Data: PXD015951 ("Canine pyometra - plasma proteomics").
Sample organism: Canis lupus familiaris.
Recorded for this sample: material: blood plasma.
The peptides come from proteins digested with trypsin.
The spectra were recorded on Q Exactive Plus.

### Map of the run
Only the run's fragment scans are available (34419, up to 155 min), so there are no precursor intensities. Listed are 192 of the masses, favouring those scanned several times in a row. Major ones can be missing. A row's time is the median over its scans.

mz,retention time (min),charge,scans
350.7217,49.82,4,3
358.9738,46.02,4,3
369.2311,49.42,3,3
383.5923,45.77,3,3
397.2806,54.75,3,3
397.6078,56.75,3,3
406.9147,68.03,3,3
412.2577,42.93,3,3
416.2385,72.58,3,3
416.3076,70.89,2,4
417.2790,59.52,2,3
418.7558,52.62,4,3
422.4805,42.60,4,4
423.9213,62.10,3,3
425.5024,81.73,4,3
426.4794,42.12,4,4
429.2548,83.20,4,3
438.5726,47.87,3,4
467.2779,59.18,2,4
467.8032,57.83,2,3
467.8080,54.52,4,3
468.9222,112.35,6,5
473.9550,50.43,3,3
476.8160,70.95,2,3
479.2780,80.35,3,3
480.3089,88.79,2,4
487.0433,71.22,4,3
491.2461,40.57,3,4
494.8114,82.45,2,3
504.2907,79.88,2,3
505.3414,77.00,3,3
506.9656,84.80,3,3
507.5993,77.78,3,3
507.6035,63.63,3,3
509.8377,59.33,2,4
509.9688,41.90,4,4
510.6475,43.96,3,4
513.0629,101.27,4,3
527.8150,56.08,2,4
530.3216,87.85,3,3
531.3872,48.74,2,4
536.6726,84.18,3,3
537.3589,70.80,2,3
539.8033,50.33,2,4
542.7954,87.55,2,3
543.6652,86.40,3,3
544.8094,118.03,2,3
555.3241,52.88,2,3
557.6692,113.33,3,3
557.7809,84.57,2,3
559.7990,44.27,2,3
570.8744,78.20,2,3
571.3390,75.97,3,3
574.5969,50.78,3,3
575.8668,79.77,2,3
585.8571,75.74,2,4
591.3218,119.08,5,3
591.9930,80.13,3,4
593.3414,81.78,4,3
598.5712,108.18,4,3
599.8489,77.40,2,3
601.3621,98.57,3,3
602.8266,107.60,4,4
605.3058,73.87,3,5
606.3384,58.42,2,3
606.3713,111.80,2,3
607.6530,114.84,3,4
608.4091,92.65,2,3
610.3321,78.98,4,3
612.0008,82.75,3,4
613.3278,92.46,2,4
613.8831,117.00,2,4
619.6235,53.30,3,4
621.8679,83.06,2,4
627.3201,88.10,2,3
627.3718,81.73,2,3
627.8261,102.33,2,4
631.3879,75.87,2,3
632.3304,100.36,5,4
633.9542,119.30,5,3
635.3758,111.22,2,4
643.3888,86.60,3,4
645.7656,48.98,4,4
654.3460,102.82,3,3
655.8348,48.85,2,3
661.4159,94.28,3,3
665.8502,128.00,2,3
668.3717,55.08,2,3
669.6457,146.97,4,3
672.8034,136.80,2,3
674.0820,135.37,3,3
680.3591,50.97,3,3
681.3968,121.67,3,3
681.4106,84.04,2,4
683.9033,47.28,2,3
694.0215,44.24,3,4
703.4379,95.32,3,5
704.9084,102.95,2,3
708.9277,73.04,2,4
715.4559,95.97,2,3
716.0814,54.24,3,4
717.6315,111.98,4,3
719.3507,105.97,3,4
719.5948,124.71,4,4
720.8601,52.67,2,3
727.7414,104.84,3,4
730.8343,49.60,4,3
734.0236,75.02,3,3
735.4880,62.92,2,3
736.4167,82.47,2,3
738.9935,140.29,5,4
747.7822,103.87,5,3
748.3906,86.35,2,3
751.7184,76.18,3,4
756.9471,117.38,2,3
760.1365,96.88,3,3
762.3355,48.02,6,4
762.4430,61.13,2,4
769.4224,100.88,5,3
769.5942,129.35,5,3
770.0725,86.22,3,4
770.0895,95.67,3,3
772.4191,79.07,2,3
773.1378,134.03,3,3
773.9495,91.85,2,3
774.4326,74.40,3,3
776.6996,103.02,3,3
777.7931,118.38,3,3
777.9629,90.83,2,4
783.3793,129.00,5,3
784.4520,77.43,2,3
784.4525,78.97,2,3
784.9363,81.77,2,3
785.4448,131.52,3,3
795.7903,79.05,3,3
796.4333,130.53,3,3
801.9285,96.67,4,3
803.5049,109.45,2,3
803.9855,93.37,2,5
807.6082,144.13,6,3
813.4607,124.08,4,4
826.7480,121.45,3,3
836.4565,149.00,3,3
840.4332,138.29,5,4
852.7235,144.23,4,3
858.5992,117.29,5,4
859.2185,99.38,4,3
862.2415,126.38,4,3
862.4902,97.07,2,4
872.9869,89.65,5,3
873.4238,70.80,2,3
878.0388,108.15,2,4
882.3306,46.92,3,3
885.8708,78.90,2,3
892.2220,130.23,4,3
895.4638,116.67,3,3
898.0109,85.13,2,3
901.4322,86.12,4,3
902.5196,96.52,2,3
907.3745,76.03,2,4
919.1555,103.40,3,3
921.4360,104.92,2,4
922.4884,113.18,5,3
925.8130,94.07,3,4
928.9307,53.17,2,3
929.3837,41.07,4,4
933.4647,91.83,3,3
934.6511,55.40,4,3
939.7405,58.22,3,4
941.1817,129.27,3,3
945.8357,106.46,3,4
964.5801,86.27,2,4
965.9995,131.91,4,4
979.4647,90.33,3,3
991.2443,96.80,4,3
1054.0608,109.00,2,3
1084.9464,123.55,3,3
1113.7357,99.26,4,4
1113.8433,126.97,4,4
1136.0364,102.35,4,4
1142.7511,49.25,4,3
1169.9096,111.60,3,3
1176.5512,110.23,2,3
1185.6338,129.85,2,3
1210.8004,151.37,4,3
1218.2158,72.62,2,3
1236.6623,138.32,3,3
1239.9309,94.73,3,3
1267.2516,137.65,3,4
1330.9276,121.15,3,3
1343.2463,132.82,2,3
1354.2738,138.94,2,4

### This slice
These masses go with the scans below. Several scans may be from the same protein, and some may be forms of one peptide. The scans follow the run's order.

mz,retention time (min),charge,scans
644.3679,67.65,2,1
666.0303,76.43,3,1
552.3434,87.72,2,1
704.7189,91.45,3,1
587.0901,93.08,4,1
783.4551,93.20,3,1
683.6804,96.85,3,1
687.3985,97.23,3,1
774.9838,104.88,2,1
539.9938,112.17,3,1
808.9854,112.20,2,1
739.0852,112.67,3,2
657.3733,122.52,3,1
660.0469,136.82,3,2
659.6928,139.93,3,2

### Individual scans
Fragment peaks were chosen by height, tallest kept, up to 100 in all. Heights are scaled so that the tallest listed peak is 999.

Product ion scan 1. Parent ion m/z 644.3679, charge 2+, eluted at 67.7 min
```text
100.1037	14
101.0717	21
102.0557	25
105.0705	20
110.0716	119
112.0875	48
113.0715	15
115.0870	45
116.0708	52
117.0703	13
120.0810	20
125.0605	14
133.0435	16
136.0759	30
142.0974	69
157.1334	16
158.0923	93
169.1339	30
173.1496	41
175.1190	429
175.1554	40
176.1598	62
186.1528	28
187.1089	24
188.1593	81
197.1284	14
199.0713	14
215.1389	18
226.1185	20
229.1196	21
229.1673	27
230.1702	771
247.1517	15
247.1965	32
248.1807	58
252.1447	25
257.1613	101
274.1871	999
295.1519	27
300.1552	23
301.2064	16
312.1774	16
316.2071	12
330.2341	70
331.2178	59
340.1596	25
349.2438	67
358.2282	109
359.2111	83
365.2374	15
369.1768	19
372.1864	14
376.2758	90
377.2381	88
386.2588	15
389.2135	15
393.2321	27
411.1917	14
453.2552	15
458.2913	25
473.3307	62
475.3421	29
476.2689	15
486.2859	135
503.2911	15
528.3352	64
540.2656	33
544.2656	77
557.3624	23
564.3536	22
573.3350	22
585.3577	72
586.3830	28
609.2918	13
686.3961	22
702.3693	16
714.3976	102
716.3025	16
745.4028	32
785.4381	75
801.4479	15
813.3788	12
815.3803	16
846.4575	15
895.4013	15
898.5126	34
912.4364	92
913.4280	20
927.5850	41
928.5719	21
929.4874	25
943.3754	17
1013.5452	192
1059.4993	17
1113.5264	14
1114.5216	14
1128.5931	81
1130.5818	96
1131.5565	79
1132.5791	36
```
Possible sequences: {"(tmt)-QQVEALDVR isolated at M+1": "99%"}
Matched peaks: y2+ 274.19; cleaved tag 230.17; y1+ 175.12; b7+ 1013.55; b2+ 486.29; b1+ 358.23; b4+ 714.40; y2-NH3+ 257.16; y1-NH3+ 158.09; b5+ 785.44; b3+ 585.36; a1+ 330.23; imm R-NH3 112.09; b6+ 898.51; a2+ 458.29; imm E 102.06; a3+ 557.36; int(VEA) 300.16; y5+ 573.34; imm Q 101.07; int(VE) 229.12; y6+ 702.37; y3+ 389.21; y7+ 801.45; y3-NH3+ 372.19

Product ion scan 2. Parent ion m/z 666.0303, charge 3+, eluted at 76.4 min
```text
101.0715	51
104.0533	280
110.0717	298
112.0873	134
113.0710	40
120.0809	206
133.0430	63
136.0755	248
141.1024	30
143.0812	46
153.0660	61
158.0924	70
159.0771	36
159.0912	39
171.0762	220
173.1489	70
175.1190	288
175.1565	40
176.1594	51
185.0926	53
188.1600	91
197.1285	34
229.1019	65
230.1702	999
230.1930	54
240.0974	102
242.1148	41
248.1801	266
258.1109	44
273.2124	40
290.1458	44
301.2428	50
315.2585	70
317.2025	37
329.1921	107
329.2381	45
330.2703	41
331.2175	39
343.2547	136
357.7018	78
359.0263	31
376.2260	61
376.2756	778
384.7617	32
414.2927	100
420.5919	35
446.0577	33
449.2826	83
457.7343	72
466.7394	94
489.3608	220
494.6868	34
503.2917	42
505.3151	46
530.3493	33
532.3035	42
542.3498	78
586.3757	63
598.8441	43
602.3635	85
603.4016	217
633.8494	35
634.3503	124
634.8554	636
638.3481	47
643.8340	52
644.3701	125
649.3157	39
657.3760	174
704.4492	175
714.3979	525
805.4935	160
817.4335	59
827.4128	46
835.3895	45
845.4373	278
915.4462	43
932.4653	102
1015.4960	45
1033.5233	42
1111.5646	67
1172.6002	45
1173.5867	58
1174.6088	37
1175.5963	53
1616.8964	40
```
Possible sequences: {"(tmt)-IAQDGMSTSATTNLK(tmt)": "99%"}
Matched peaks: cleaved tag 230.17; y1+ 376.28; b5+ 714.40; imm M 104.05; b6+ 845.44; y2+ 489.36; y3+ 603.40; y4+ 704.45; b4+ 657.38; y5+ 805.49; b1+ 343.25; b7+ 932.47; b2+ 414.29; b3+ 542.35; a1+ 315.26; y3-NH3+ 586.38; b10-H2O+ 1173.59; imm Q 101.07; y14++ 827.41; b7-NH3+ 915.45; b8+ 1033.52

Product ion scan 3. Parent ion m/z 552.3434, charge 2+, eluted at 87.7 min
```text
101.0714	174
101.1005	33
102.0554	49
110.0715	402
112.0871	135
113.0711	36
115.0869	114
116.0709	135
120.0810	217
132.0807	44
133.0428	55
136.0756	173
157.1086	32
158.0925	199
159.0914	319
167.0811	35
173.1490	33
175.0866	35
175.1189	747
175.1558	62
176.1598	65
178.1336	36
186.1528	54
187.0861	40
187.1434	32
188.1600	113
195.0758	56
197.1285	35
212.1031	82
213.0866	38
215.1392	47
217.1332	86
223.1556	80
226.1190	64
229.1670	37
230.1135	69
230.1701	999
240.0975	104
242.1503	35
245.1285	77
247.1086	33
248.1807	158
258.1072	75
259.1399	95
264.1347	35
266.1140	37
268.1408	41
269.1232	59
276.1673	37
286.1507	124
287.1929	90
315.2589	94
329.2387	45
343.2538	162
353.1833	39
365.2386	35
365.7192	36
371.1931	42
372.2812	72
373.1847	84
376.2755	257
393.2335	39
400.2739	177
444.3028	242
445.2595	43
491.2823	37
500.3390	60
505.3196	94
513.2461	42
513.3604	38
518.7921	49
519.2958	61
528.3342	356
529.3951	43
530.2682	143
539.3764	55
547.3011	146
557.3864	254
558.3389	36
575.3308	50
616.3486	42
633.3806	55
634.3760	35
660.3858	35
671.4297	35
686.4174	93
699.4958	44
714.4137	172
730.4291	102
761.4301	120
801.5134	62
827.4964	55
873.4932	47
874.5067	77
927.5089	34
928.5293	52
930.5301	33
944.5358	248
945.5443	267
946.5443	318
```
Possible sequences: {"(tmt)-ITIPFQR": "95%"}
Matched peaks: cleaved tag 230.17; y1+ 175.12; b3+ 557.39; b2+ 444.30; imm F 120.08; y1-NH3+ 158.09; imm Q 101.07; b1+ 343.25; y4+ 547.30; y4-NH3+ 530.27; imm R-NH3 112.09; y2-NH3+ 286.15; y6+ 761.43; a1+ 315.26; int(PFQ) 373.18; b5+ 801.51; b3-H2O+ 539.38; a3+ 529.40; y5+ 660.39; y1-H2O+ 157.11

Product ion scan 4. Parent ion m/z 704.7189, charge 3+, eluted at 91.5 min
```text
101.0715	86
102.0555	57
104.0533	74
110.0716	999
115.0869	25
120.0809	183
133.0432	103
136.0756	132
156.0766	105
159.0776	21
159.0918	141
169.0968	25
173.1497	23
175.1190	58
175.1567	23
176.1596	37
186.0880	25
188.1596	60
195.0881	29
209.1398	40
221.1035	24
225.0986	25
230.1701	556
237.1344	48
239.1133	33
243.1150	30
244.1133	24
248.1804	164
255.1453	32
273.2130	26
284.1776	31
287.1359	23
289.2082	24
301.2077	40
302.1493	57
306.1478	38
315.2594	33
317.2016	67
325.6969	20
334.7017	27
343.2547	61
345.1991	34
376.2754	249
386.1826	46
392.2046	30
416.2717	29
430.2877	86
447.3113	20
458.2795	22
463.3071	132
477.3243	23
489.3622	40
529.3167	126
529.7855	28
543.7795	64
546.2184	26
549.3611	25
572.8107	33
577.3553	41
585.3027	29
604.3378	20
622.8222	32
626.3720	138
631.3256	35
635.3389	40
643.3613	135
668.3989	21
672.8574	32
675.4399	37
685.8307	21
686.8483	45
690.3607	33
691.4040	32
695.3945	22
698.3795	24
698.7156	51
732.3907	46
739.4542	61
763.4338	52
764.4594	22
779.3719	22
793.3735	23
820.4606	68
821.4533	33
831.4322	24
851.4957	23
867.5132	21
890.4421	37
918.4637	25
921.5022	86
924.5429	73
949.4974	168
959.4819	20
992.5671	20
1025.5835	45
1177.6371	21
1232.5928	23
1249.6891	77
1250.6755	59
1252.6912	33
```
Possible sequences: {"(tmt)-LSFWGEHTGQLYSK(tmt) isolated at M+1": "99%"}
Matched peaks: imm H 110.07; cleaved tag 230.17; y1+ 376.28; imm F 120.08; b6+ 949.50; imm W 159.09; y3+ 626.37; imm Y 136.08; y2+ 463.31; imm Q 101.07; b2+ 430.29; a6+ 921.50; y6+ 924.54; b5+ 820.46; b7++ 543.78; b1+ 343.25; y4+ 739.45; imm E 102.06; b4+ 763.43; p-NH3+++ 698.72; y7+ 1025.58; b10++ 686.85; b3+ 577.36; int(HT) 239.11; a1+ 315.26; b9++ 622.82; b8-H2O++ 585.30; int(GQ) 186.09; a3+ 549.36; p-H2O+++ 698.38; int(HT-H2O) 221.10; int(TGQ) 287.14; y5+ 867.51; int(TG) 159.08

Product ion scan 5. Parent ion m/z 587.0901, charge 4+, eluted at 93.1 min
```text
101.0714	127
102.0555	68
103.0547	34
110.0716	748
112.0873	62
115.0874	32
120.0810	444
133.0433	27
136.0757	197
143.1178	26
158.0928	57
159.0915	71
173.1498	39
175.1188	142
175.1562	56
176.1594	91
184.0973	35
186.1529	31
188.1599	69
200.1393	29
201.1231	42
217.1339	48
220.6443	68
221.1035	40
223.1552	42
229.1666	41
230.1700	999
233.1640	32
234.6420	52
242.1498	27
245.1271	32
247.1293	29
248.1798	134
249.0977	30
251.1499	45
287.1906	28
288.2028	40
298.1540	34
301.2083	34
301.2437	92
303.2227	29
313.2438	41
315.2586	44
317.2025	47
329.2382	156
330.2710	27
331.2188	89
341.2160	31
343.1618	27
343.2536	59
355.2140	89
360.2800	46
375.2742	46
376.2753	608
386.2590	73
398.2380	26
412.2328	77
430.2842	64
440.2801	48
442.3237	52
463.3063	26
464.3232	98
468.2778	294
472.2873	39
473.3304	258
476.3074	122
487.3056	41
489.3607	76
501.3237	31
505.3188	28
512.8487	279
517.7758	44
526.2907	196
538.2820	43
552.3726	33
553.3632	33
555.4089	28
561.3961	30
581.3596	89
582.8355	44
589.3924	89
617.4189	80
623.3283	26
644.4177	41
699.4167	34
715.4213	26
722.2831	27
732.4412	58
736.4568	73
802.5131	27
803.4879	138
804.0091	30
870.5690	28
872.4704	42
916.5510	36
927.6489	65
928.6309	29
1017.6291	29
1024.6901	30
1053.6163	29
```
Possible sequences: {"(tmt)-THIQNIDIQHLADQLK(tmt)": "99%"}
Matched peaks: cleaved tag 230.17; imm H 110.07; y1+ 376.28; b2+ 468.28; b7++ 526.29; y5+ 803.49; imm Q 101.07; b4++ 355.21; b1+ 331.22; b3+ 581.36; y3+ 617.42; b5++ 412.23; y2+ 489.36; y4+ 732.44; b2++ 234.64; a2+ 440.28; b8++ 582.84; b7-NH3++ 517.78; a3+ 553.36; y7+ 1053.62; a1+ 303.22; int(NID) 343.16; y4-NH3+ 715.42

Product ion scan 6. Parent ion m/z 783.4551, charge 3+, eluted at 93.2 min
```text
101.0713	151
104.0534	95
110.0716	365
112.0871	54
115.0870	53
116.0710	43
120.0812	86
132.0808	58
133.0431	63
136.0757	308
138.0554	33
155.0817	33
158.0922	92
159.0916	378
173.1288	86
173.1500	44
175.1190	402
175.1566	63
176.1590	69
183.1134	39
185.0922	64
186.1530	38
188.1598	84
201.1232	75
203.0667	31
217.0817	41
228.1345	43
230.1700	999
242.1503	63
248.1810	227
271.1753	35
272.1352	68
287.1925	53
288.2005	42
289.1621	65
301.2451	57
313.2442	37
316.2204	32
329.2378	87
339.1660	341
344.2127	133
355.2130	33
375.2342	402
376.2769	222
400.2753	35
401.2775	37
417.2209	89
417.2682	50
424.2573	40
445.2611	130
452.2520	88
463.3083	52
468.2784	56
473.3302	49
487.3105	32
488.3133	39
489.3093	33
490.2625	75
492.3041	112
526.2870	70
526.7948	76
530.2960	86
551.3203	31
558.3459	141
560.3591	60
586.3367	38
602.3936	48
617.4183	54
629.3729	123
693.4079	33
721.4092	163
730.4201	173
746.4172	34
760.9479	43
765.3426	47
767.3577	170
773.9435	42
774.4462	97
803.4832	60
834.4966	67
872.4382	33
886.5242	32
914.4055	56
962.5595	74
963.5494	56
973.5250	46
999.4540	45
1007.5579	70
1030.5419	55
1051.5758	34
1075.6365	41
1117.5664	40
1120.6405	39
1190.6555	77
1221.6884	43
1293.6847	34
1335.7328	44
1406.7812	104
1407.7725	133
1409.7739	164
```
Possible sequences: {"(tmt)-THIQNIDIQHLADQLK(tmt) isolated at M+3": "25%"}
Matched peaks: cleaved tag 230.17; imm H 110.07; y1+ 376.28; imm Q 101.07; b7++ 526.29; y5+ 803.48; b2+ 468.28; y3+ 617.42; b7+ 1051.58; b4++ 355.21

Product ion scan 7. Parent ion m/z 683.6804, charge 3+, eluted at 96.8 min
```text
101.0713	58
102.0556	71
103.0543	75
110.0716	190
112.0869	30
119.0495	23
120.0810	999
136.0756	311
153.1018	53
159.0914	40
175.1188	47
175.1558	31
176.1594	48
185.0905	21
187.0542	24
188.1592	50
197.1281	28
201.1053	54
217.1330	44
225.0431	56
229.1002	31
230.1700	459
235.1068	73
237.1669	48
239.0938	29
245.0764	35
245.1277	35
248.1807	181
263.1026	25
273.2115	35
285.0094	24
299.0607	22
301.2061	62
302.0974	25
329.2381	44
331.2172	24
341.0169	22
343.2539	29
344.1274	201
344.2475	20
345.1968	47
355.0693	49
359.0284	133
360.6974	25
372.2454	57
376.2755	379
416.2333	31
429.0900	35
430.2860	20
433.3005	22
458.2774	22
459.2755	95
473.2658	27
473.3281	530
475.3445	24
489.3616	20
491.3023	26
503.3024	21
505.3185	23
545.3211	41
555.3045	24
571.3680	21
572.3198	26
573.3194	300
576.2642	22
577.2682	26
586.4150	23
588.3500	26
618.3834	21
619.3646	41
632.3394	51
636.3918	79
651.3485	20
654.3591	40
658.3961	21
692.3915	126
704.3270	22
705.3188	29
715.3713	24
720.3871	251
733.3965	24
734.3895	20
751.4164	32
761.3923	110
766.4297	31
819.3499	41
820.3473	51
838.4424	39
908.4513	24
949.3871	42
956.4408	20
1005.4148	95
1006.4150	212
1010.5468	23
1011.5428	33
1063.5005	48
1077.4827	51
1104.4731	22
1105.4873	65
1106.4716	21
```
Possible sequences: {"(tmt)-AASNFPMDFSDYPK(tmt) isolated at M+1": "99%"}
Matched peaks: imm F 120.08; y2+ 473.33; cleaved tag 230.17; y1+ 376.28; imm Y 136.08; b4+ 573.32; b5+ 720.39; int(PMD) 344.13; a5+ 692.39; b3+ 459.28; y3+ 636.39; int(FS) 235.11; b1+ 301.21; b2+ 372.25; int(PM-CO) 201.11; y2++ 237.17; b8+ 1063.50; int(FP-CO) 217.13; a4+ 545.32; y3-NH3+ 619.36; y5+ 838.44; int(FP) 245.13; a1+ 273.21; y4+ 751.42; int(PM) 229.10; int(DF) 263.10; b4-H2O+ 555.30; y3-H2O+ 618.38; y4-NH3+ 734.39; a2+ 344.25

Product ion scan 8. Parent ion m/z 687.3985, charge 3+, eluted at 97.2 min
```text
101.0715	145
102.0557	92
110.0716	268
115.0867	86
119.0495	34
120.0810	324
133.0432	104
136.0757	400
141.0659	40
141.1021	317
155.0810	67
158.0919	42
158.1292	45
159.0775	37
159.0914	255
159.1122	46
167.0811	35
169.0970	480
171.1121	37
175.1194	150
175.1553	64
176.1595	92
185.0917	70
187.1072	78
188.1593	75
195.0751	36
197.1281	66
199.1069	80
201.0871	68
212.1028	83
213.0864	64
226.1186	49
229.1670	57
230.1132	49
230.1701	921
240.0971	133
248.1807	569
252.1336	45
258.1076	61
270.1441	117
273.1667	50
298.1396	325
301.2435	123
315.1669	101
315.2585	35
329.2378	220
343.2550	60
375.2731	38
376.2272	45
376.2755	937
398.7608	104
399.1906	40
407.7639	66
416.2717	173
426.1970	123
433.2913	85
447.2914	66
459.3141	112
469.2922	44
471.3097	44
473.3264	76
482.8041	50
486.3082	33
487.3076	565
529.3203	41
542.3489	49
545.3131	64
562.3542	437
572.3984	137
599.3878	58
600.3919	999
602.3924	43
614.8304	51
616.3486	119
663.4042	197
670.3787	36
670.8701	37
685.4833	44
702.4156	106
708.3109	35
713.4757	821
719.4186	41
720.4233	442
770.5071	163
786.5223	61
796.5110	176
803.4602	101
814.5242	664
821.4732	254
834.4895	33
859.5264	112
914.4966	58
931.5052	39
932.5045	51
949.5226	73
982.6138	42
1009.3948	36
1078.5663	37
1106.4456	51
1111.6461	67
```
Possible sequences: {"(tmt)-VSALLTPAEQTGTWK(tmt)": "99%"}
Matched peaks: b4+ 600.39; y1+ 376.28; cleaved tag 230.17; b5+ 713.48; b6+ 814.52; b3+ 487.31; int(PA) 169.10; y4+ 720.42; y2+ 562.35; int(PAE) 298.14; int(PA-CO) 141.10; imm W 159.09; y5+ 821.47; b1+ 329.24; y3+ 663.40; b6-H2O+ 796.51; b2+ 416.27; imm Q 101.07; a4+ 572.40; int(EQ-H2O) 240.10; a1+ 301.24; int(PAEQ) 426.20; int(TPA) 270.14; a3+ 459.31; y4-H2O+ 702.42; y5-H2O+ 803.46; imm E 102.06; int(QT-H2O) 212.10; int(TP) 199.11; y6+ 949.52; int(AE) 201.09; b9+ 1111.65; int(EQ) 258.11; y9-H2O++ 614.83; y6-NH3+ 932.50; y2-NH3++ 273.17; int(QT) 230.11; int(TPA-H2O) 252.13; a5+ 685.48; b3-H2O+ 469.29; b8+ 982.61; int(SA-H2O) 141.07; int(TPAE) 399.19; int(TP-CO) 171.11; y7+ 1078.57; int(SA) 159.08

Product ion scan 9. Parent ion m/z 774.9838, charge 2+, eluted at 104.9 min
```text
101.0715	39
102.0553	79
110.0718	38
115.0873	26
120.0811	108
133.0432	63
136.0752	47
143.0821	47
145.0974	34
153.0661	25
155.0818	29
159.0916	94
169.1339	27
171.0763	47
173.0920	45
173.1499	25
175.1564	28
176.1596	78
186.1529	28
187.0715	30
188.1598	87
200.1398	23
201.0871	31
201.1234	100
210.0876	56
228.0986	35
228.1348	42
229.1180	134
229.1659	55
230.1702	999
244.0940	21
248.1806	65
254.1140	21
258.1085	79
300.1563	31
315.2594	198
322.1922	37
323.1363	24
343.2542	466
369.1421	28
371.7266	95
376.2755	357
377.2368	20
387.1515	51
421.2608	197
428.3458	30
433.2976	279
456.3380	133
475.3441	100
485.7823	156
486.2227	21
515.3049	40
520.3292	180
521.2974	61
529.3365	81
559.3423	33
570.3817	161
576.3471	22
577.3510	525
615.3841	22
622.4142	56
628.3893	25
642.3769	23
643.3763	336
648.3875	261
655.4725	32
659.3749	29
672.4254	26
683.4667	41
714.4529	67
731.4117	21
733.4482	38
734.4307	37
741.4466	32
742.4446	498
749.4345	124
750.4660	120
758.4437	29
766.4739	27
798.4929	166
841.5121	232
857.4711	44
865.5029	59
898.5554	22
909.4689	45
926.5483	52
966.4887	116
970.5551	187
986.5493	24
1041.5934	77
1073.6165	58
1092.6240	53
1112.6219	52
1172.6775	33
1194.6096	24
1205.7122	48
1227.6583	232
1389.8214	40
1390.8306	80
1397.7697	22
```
Possible sequences: {"(tmt)-LINIDQFVK(tmt) isolated at M+1": "99%"}
Matched peaks: cleaved tag 230.17; b1+ 343.25; y1+ 376.28; a1+ 315.26; b5+ 798.49; b3+ 570.38; b2+ 456.34; y4+ 750.47; imm F 120.08; y2+ 475.34; y5+ 865.50; b7+ 1073.62; y3+ 622.41; y7+ 1092.62; b6+ 926.55; y8+ 1205.71; b4+ 683.47; imm Q 101.07; y4-NH3+ 733.45; b8+ 1172.68; a4+ 655.47; a2+ 428.35; a6+ 898.56

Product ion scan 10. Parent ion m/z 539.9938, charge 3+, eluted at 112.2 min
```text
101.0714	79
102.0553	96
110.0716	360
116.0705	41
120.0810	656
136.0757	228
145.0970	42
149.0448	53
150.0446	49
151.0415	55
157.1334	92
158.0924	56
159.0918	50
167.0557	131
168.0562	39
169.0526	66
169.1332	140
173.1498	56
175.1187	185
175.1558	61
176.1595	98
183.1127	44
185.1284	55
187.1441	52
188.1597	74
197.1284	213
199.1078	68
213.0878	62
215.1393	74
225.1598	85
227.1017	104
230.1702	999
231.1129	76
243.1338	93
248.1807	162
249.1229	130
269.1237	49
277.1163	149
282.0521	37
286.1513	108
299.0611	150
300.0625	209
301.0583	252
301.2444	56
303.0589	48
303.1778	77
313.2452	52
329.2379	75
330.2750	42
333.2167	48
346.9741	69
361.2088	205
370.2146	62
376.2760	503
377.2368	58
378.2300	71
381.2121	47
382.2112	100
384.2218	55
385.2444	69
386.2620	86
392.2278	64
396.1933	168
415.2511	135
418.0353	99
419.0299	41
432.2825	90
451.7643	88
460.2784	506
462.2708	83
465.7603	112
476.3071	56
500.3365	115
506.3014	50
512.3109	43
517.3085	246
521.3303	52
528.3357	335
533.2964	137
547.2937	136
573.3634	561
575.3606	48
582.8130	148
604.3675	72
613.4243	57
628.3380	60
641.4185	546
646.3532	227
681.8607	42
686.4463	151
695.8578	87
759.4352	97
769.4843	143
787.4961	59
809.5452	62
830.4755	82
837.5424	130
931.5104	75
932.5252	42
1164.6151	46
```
Possible sequences: {"(tmt)-MVIITALETIQR isolated at M+1": "99%"}
Matched peaks: cleaved tag 230.17; b3+ 573.36; b2+ 460.28; y4+ 517.31; y5+ 646.35; b1+ 361.21; y1+ 175.12; b4+ 686.45; b5-H2O+ 769.48; y2-NH3+ 286.15; y6+ 759.44; imm E 102.06; a2+ 432.28; y7+ 830.48; imm Q 101.07; y2+ 303.18; y8+ 931.51; y5-H2O+ 628.34; b5+ 787.50; y1-NH3+ 158.09; a1+ 333.22

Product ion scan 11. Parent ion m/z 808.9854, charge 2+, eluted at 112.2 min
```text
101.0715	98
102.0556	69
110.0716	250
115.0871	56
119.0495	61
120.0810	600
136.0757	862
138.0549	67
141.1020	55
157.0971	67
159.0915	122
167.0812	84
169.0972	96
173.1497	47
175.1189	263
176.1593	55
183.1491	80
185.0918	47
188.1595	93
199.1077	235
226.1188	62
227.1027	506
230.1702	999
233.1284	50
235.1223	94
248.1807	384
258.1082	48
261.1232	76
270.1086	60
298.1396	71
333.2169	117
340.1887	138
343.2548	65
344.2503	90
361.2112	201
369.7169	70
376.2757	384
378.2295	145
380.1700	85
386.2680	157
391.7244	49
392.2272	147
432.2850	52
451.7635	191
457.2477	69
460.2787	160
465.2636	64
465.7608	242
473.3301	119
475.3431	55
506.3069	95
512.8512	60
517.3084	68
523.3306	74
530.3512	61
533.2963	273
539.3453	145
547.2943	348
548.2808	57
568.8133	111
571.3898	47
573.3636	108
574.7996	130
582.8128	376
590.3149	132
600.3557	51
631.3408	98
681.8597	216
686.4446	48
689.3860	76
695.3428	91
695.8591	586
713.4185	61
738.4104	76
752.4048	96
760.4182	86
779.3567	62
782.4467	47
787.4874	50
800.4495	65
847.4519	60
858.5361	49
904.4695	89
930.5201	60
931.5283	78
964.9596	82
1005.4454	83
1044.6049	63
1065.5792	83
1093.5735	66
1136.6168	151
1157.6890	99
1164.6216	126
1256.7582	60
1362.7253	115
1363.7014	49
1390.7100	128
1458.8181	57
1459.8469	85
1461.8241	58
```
Possible sequences: {"(tmt)-MVIITALETIQR": "90%"}
Matched peaks: cleaved tag 230.17; y1+ 175.12; b1+ 361.21; b2+ 460.28; a1+ 333.22; b3+ 573.36; y10+ 1157.69; imm Q 101.07; y8+ 931.53; imm E 102.06; y4+ 517.31; y9+ 1044.60; y11+ 1256.76; a2+ 432.29; b5+ 787.49; b6+ 858.54; b4+ 686.44

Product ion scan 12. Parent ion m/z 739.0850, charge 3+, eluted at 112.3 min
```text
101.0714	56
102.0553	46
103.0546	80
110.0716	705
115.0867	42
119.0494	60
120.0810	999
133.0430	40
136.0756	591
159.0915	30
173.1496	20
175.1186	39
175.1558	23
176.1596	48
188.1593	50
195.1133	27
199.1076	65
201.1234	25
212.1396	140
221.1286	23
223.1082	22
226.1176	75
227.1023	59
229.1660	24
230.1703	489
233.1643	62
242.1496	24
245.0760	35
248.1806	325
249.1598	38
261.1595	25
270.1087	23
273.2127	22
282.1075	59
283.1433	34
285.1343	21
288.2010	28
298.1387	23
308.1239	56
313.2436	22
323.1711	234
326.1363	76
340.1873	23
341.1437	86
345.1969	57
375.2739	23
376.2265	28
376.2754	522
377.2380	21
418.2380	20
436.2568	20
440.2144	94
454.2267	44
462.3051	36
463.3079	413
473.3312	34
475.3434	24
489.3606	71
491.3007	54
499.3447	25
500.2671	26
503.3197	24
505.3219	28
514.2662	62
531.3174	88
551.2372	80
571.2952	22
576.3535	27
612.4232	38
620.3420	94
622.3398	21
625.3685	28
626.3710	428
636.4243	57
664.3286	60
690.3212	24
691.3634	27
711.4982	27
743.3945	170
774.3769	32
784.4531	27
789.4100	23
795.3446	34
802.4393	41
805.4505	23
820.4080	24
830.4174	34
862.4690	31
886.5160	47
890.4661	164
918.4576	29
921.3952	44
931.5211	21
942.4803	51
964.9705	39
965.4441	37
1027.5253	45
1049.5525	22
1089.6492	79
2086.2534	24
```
Possible sequences: {"(tmt)-MGLPDFHVPENIFLK(tmt)": "99%"}
Matched peaks: imm F 120.08; imm H 110.07; y1+ 376.28; cleaved tag 230.17; b5+ 743.39; b6+ 890.47; int(VPEN) 440.21; b3+ 531.32; int(PEN) 341.14; y7+ 1089.65; y2+ 489.36; b7++ 514.27; y3+ 636.42; imm E 102.06; b7+ 1027.53; a6+ 862.47; a3+ 503.32; b2+ 418.24

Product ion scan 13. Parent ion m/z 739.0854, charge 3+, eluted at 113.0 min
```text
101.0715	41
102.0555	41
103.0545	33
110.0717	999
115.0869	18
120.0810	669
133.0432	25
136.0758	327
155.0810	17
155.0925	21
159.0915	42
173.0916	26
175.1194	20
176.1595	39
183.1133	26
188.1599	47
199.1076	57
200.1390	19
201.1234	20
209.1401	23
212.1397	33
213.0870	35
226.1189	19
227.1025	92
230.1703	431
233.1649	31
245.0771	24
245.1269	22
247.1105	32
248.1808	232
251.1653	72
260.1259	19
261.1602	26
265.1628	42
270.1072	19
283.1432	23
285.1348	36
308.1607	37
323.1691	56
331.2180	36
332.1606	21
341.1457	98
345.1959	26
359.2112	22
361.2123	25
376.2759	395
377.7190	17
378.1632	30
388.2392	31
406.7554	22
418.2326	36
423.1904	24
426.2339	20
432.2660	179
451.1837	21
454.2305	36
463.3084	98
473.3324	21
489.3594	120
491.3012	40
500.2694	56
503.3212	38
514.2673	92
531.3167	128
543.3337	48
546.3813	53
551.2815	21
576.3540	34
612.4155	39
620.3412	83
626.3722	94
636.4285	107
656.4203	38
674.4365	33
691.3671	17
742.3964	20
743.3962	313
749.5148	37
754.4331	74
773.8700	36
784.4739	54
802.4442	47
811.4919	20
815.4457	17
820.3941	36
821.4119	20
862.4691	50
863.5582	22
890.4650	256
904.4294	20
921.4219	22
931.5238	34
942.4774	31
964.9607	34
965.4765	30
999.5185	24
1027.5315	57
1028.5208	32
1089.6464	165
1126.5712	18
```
Same precursor as scan 12. Shared peaks include that scan's b5+, b6+, b7+, b7++, y1+, y2+, y3+ and y7+.
Possible sequences: {"(tmt)-MGLPDFHVPENIFLK(tmt)": "99%"}
Matched peaks: imm H 110.07; imm F 120.08; cleaved tag 230.17; y1+ 376.28; b5+ 743.40; b6+ 890.47; y7+ 1089.65; b3+ 531.32; y2+ 489.36; y3+ 636.43; int(PEN) 341.15; int(PE) 227.10; b7++ 514.27; int(PE-CO) 199.11; b7+ 1027.53; a6+ 862.47; imm E 102.06; a3+ 503.32; y4+ 749.51; int(FH) 285.13; b2+ 418.23; int(PENI) 454.23; int(PD) 213.09; int(IF-CO) 233.16; int(IF) 261.16; b1+ 361.21; y5+ 863.56

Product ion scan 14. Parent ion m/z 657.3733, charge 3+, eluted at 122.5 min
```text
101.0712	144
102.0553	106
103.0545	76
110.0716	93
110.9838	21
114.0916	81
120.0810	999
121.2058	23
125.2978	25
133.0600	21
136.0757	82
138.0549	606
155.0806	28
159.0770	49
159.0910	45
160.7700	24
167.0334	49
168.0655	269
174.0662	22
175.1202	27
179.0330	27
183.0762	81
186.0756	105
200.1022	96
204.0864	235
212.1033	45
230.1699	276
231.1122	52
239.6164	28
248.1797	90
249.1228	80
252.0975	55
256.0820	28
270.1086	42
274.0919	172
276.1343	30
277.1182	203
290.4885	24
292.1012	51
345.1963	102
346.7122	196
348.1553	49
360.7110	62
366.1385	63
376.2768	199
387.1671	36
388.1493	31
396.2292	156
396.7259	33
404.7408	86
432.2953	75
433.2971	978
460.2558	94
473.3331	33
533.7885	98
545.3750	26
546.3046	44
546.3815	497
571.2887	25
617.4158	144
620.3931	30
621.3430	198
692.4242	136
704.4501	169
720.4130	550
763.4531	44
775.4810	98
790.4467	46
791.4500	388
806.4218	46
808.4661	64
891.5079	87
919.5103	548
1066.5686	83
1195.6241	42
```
Possible sequences: no peptide assigned

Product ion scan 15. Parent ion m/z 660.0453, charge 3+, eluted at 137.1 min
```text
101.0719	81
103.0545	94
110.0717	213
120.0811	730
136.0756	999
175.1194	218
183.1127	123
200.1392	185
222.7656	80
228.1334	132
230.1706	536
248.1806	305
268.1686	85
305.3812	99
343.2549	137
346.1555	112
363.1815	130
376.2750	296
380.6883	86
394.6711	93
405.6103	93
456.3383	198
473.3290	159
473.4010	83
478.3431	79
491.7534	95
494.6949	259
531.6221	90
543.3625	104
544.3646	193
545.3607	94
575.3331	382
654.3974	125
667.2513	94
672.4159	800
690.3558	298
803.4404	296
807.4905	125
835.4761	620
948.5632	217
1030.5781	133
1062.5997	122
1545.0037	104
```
Possible sequences: {"(tmt)-LLSEYINIIDVLGMR": "99%"}
Matched peaks: imm Y 136.08; b4+ 672.42; b5+ 835.48; cleaved tag 230.17; y5+ 575.33; y6+ 690.36; y7+ 803.44; y1+ 175.12; b6+ 948.56; b2+ 456.34; int(IN-CO) 200.14; b1+ 343.25; y9+ 1030.58; int(IN) 228.13; y3+ 363.18; b4-H2O+ 654.40; b7+ 1062.60; y3-NH3+ 346.16; b3+ 543.36

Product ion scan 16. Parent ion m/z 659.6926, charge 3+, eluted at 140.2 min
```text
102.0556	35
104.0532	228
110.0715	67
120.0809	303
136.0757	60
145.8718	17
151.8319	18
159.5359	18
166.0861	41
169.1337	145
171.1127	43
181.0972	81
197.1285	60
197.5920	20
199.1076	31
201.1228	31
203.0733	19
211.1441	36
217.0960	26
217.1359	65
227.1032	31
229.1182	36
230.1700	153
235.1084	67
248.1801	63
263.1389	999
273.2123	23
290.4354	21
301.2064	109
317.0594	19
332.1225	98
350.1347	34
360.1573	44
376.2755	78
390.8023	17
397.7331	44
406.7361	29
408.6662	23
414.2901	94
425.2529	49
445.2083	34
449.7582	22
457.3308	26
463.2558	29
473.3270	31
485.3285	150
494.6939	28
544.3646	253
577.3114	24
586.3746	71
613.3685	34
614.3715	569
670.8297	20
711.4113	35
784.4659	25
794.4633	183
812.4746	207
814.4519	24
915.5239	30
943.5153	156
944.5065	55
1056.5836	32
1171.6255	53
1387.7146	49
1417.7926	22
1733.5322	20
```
Possible sequences: {"(tmt)-ALAEPTMIDFSIPVPF": "99%"}
Matched peaks: y2+ 263.14; b4+ 614.37; imm F 120.08; imm M 104.05; b6+ 812.47; b6-H2O+ 794.46; b7+ 943.52; cleaved tag 230.17; b3+ 485.33; int(PV-CO) 169.13; b1+ 301.21; int(DFS-H2O) 332.12; b2+ 414.29; int(PT-H2O) 181.10; a4+ 586.37; int(FS) 235.11; int(PV) 197.13; b9+ 1171.63; b11-H2O+ 1387.71; int(MID) 360.16; int(PT-CO) 171.11; y1+ 166.09; int(IP) 211.14; int(ID) 229.12; imm E 102.06; b5+ 711.41; int(DFS) 350.13; b8+ 1056.58; int(PT) 199.11; int(EP) 227.10; int(SI) 201.12; a3+ 457.33; int(FS-H2O) 217.10; a1+ 273.21

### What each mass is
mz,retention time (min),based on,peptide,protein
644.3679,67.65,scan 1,(tmt)-QQVEALDVR isolated at M+1,APOB
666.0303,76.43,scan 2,(tmt)-IAQDGMSTSATTNLK(tmt),APOB
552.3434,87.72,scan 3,(tmt)-ITIPFQR,APOB
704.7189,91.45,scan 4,(tmt)-LSFWGEHTGQLYSK(tmt) isolated at M+1,APOB
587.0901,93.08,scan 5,(tmt)-THIQNIDIQHLADQLK(tmt),APOB
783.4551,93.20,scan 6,(tmt)-THIQNIDIQHLADQLK(tmt) isolated at M+3 (only a guess),"APOB, if the peptide is right"
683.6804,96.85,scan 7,(tmt)-AASNFPMDFSDYPK(tmt) isolated at M+1,APOB
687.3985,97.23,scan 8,(tmt)-VSALLTPAEQTGTWK(tmt),APOB
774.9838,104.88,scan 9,(tmt)-LINIDQFVK(tmt) isolated at M+1,APOB
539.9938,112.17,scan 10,(tmt)-MVIITALETIQR isolated at M+1,APOB
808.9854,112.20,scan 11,(tmt)-MVIITALETIQR,APOB
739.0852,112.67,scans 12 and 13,(tmt)-MGLPDFHVPENIFLK(tmt),APOB
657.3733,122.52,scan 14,not assigned,-
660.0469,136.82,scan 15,(tmt)-LLSEYINIIDVLGMR,APOB
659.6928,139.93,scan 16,(tmt)-ALAEPTMIDFSIPVPF,APOB

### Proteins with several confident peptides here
- Scans 1, 2, 3, 4, 5, 7, 8, 9, 10, 11, 12, 13, 15 and 16: 12 peptides of Apolipoprotein B (APOB, A0A8I3S4D1). These scans cover residues 1184-1197, 1261-1275, 1642-1656, 1912-1925, 1963-1977, 2008-2038, 2081-2092, 2096-2104, 2266-2290 and 2298-2304 of its 4446 residues. Scan 6 may belong here too.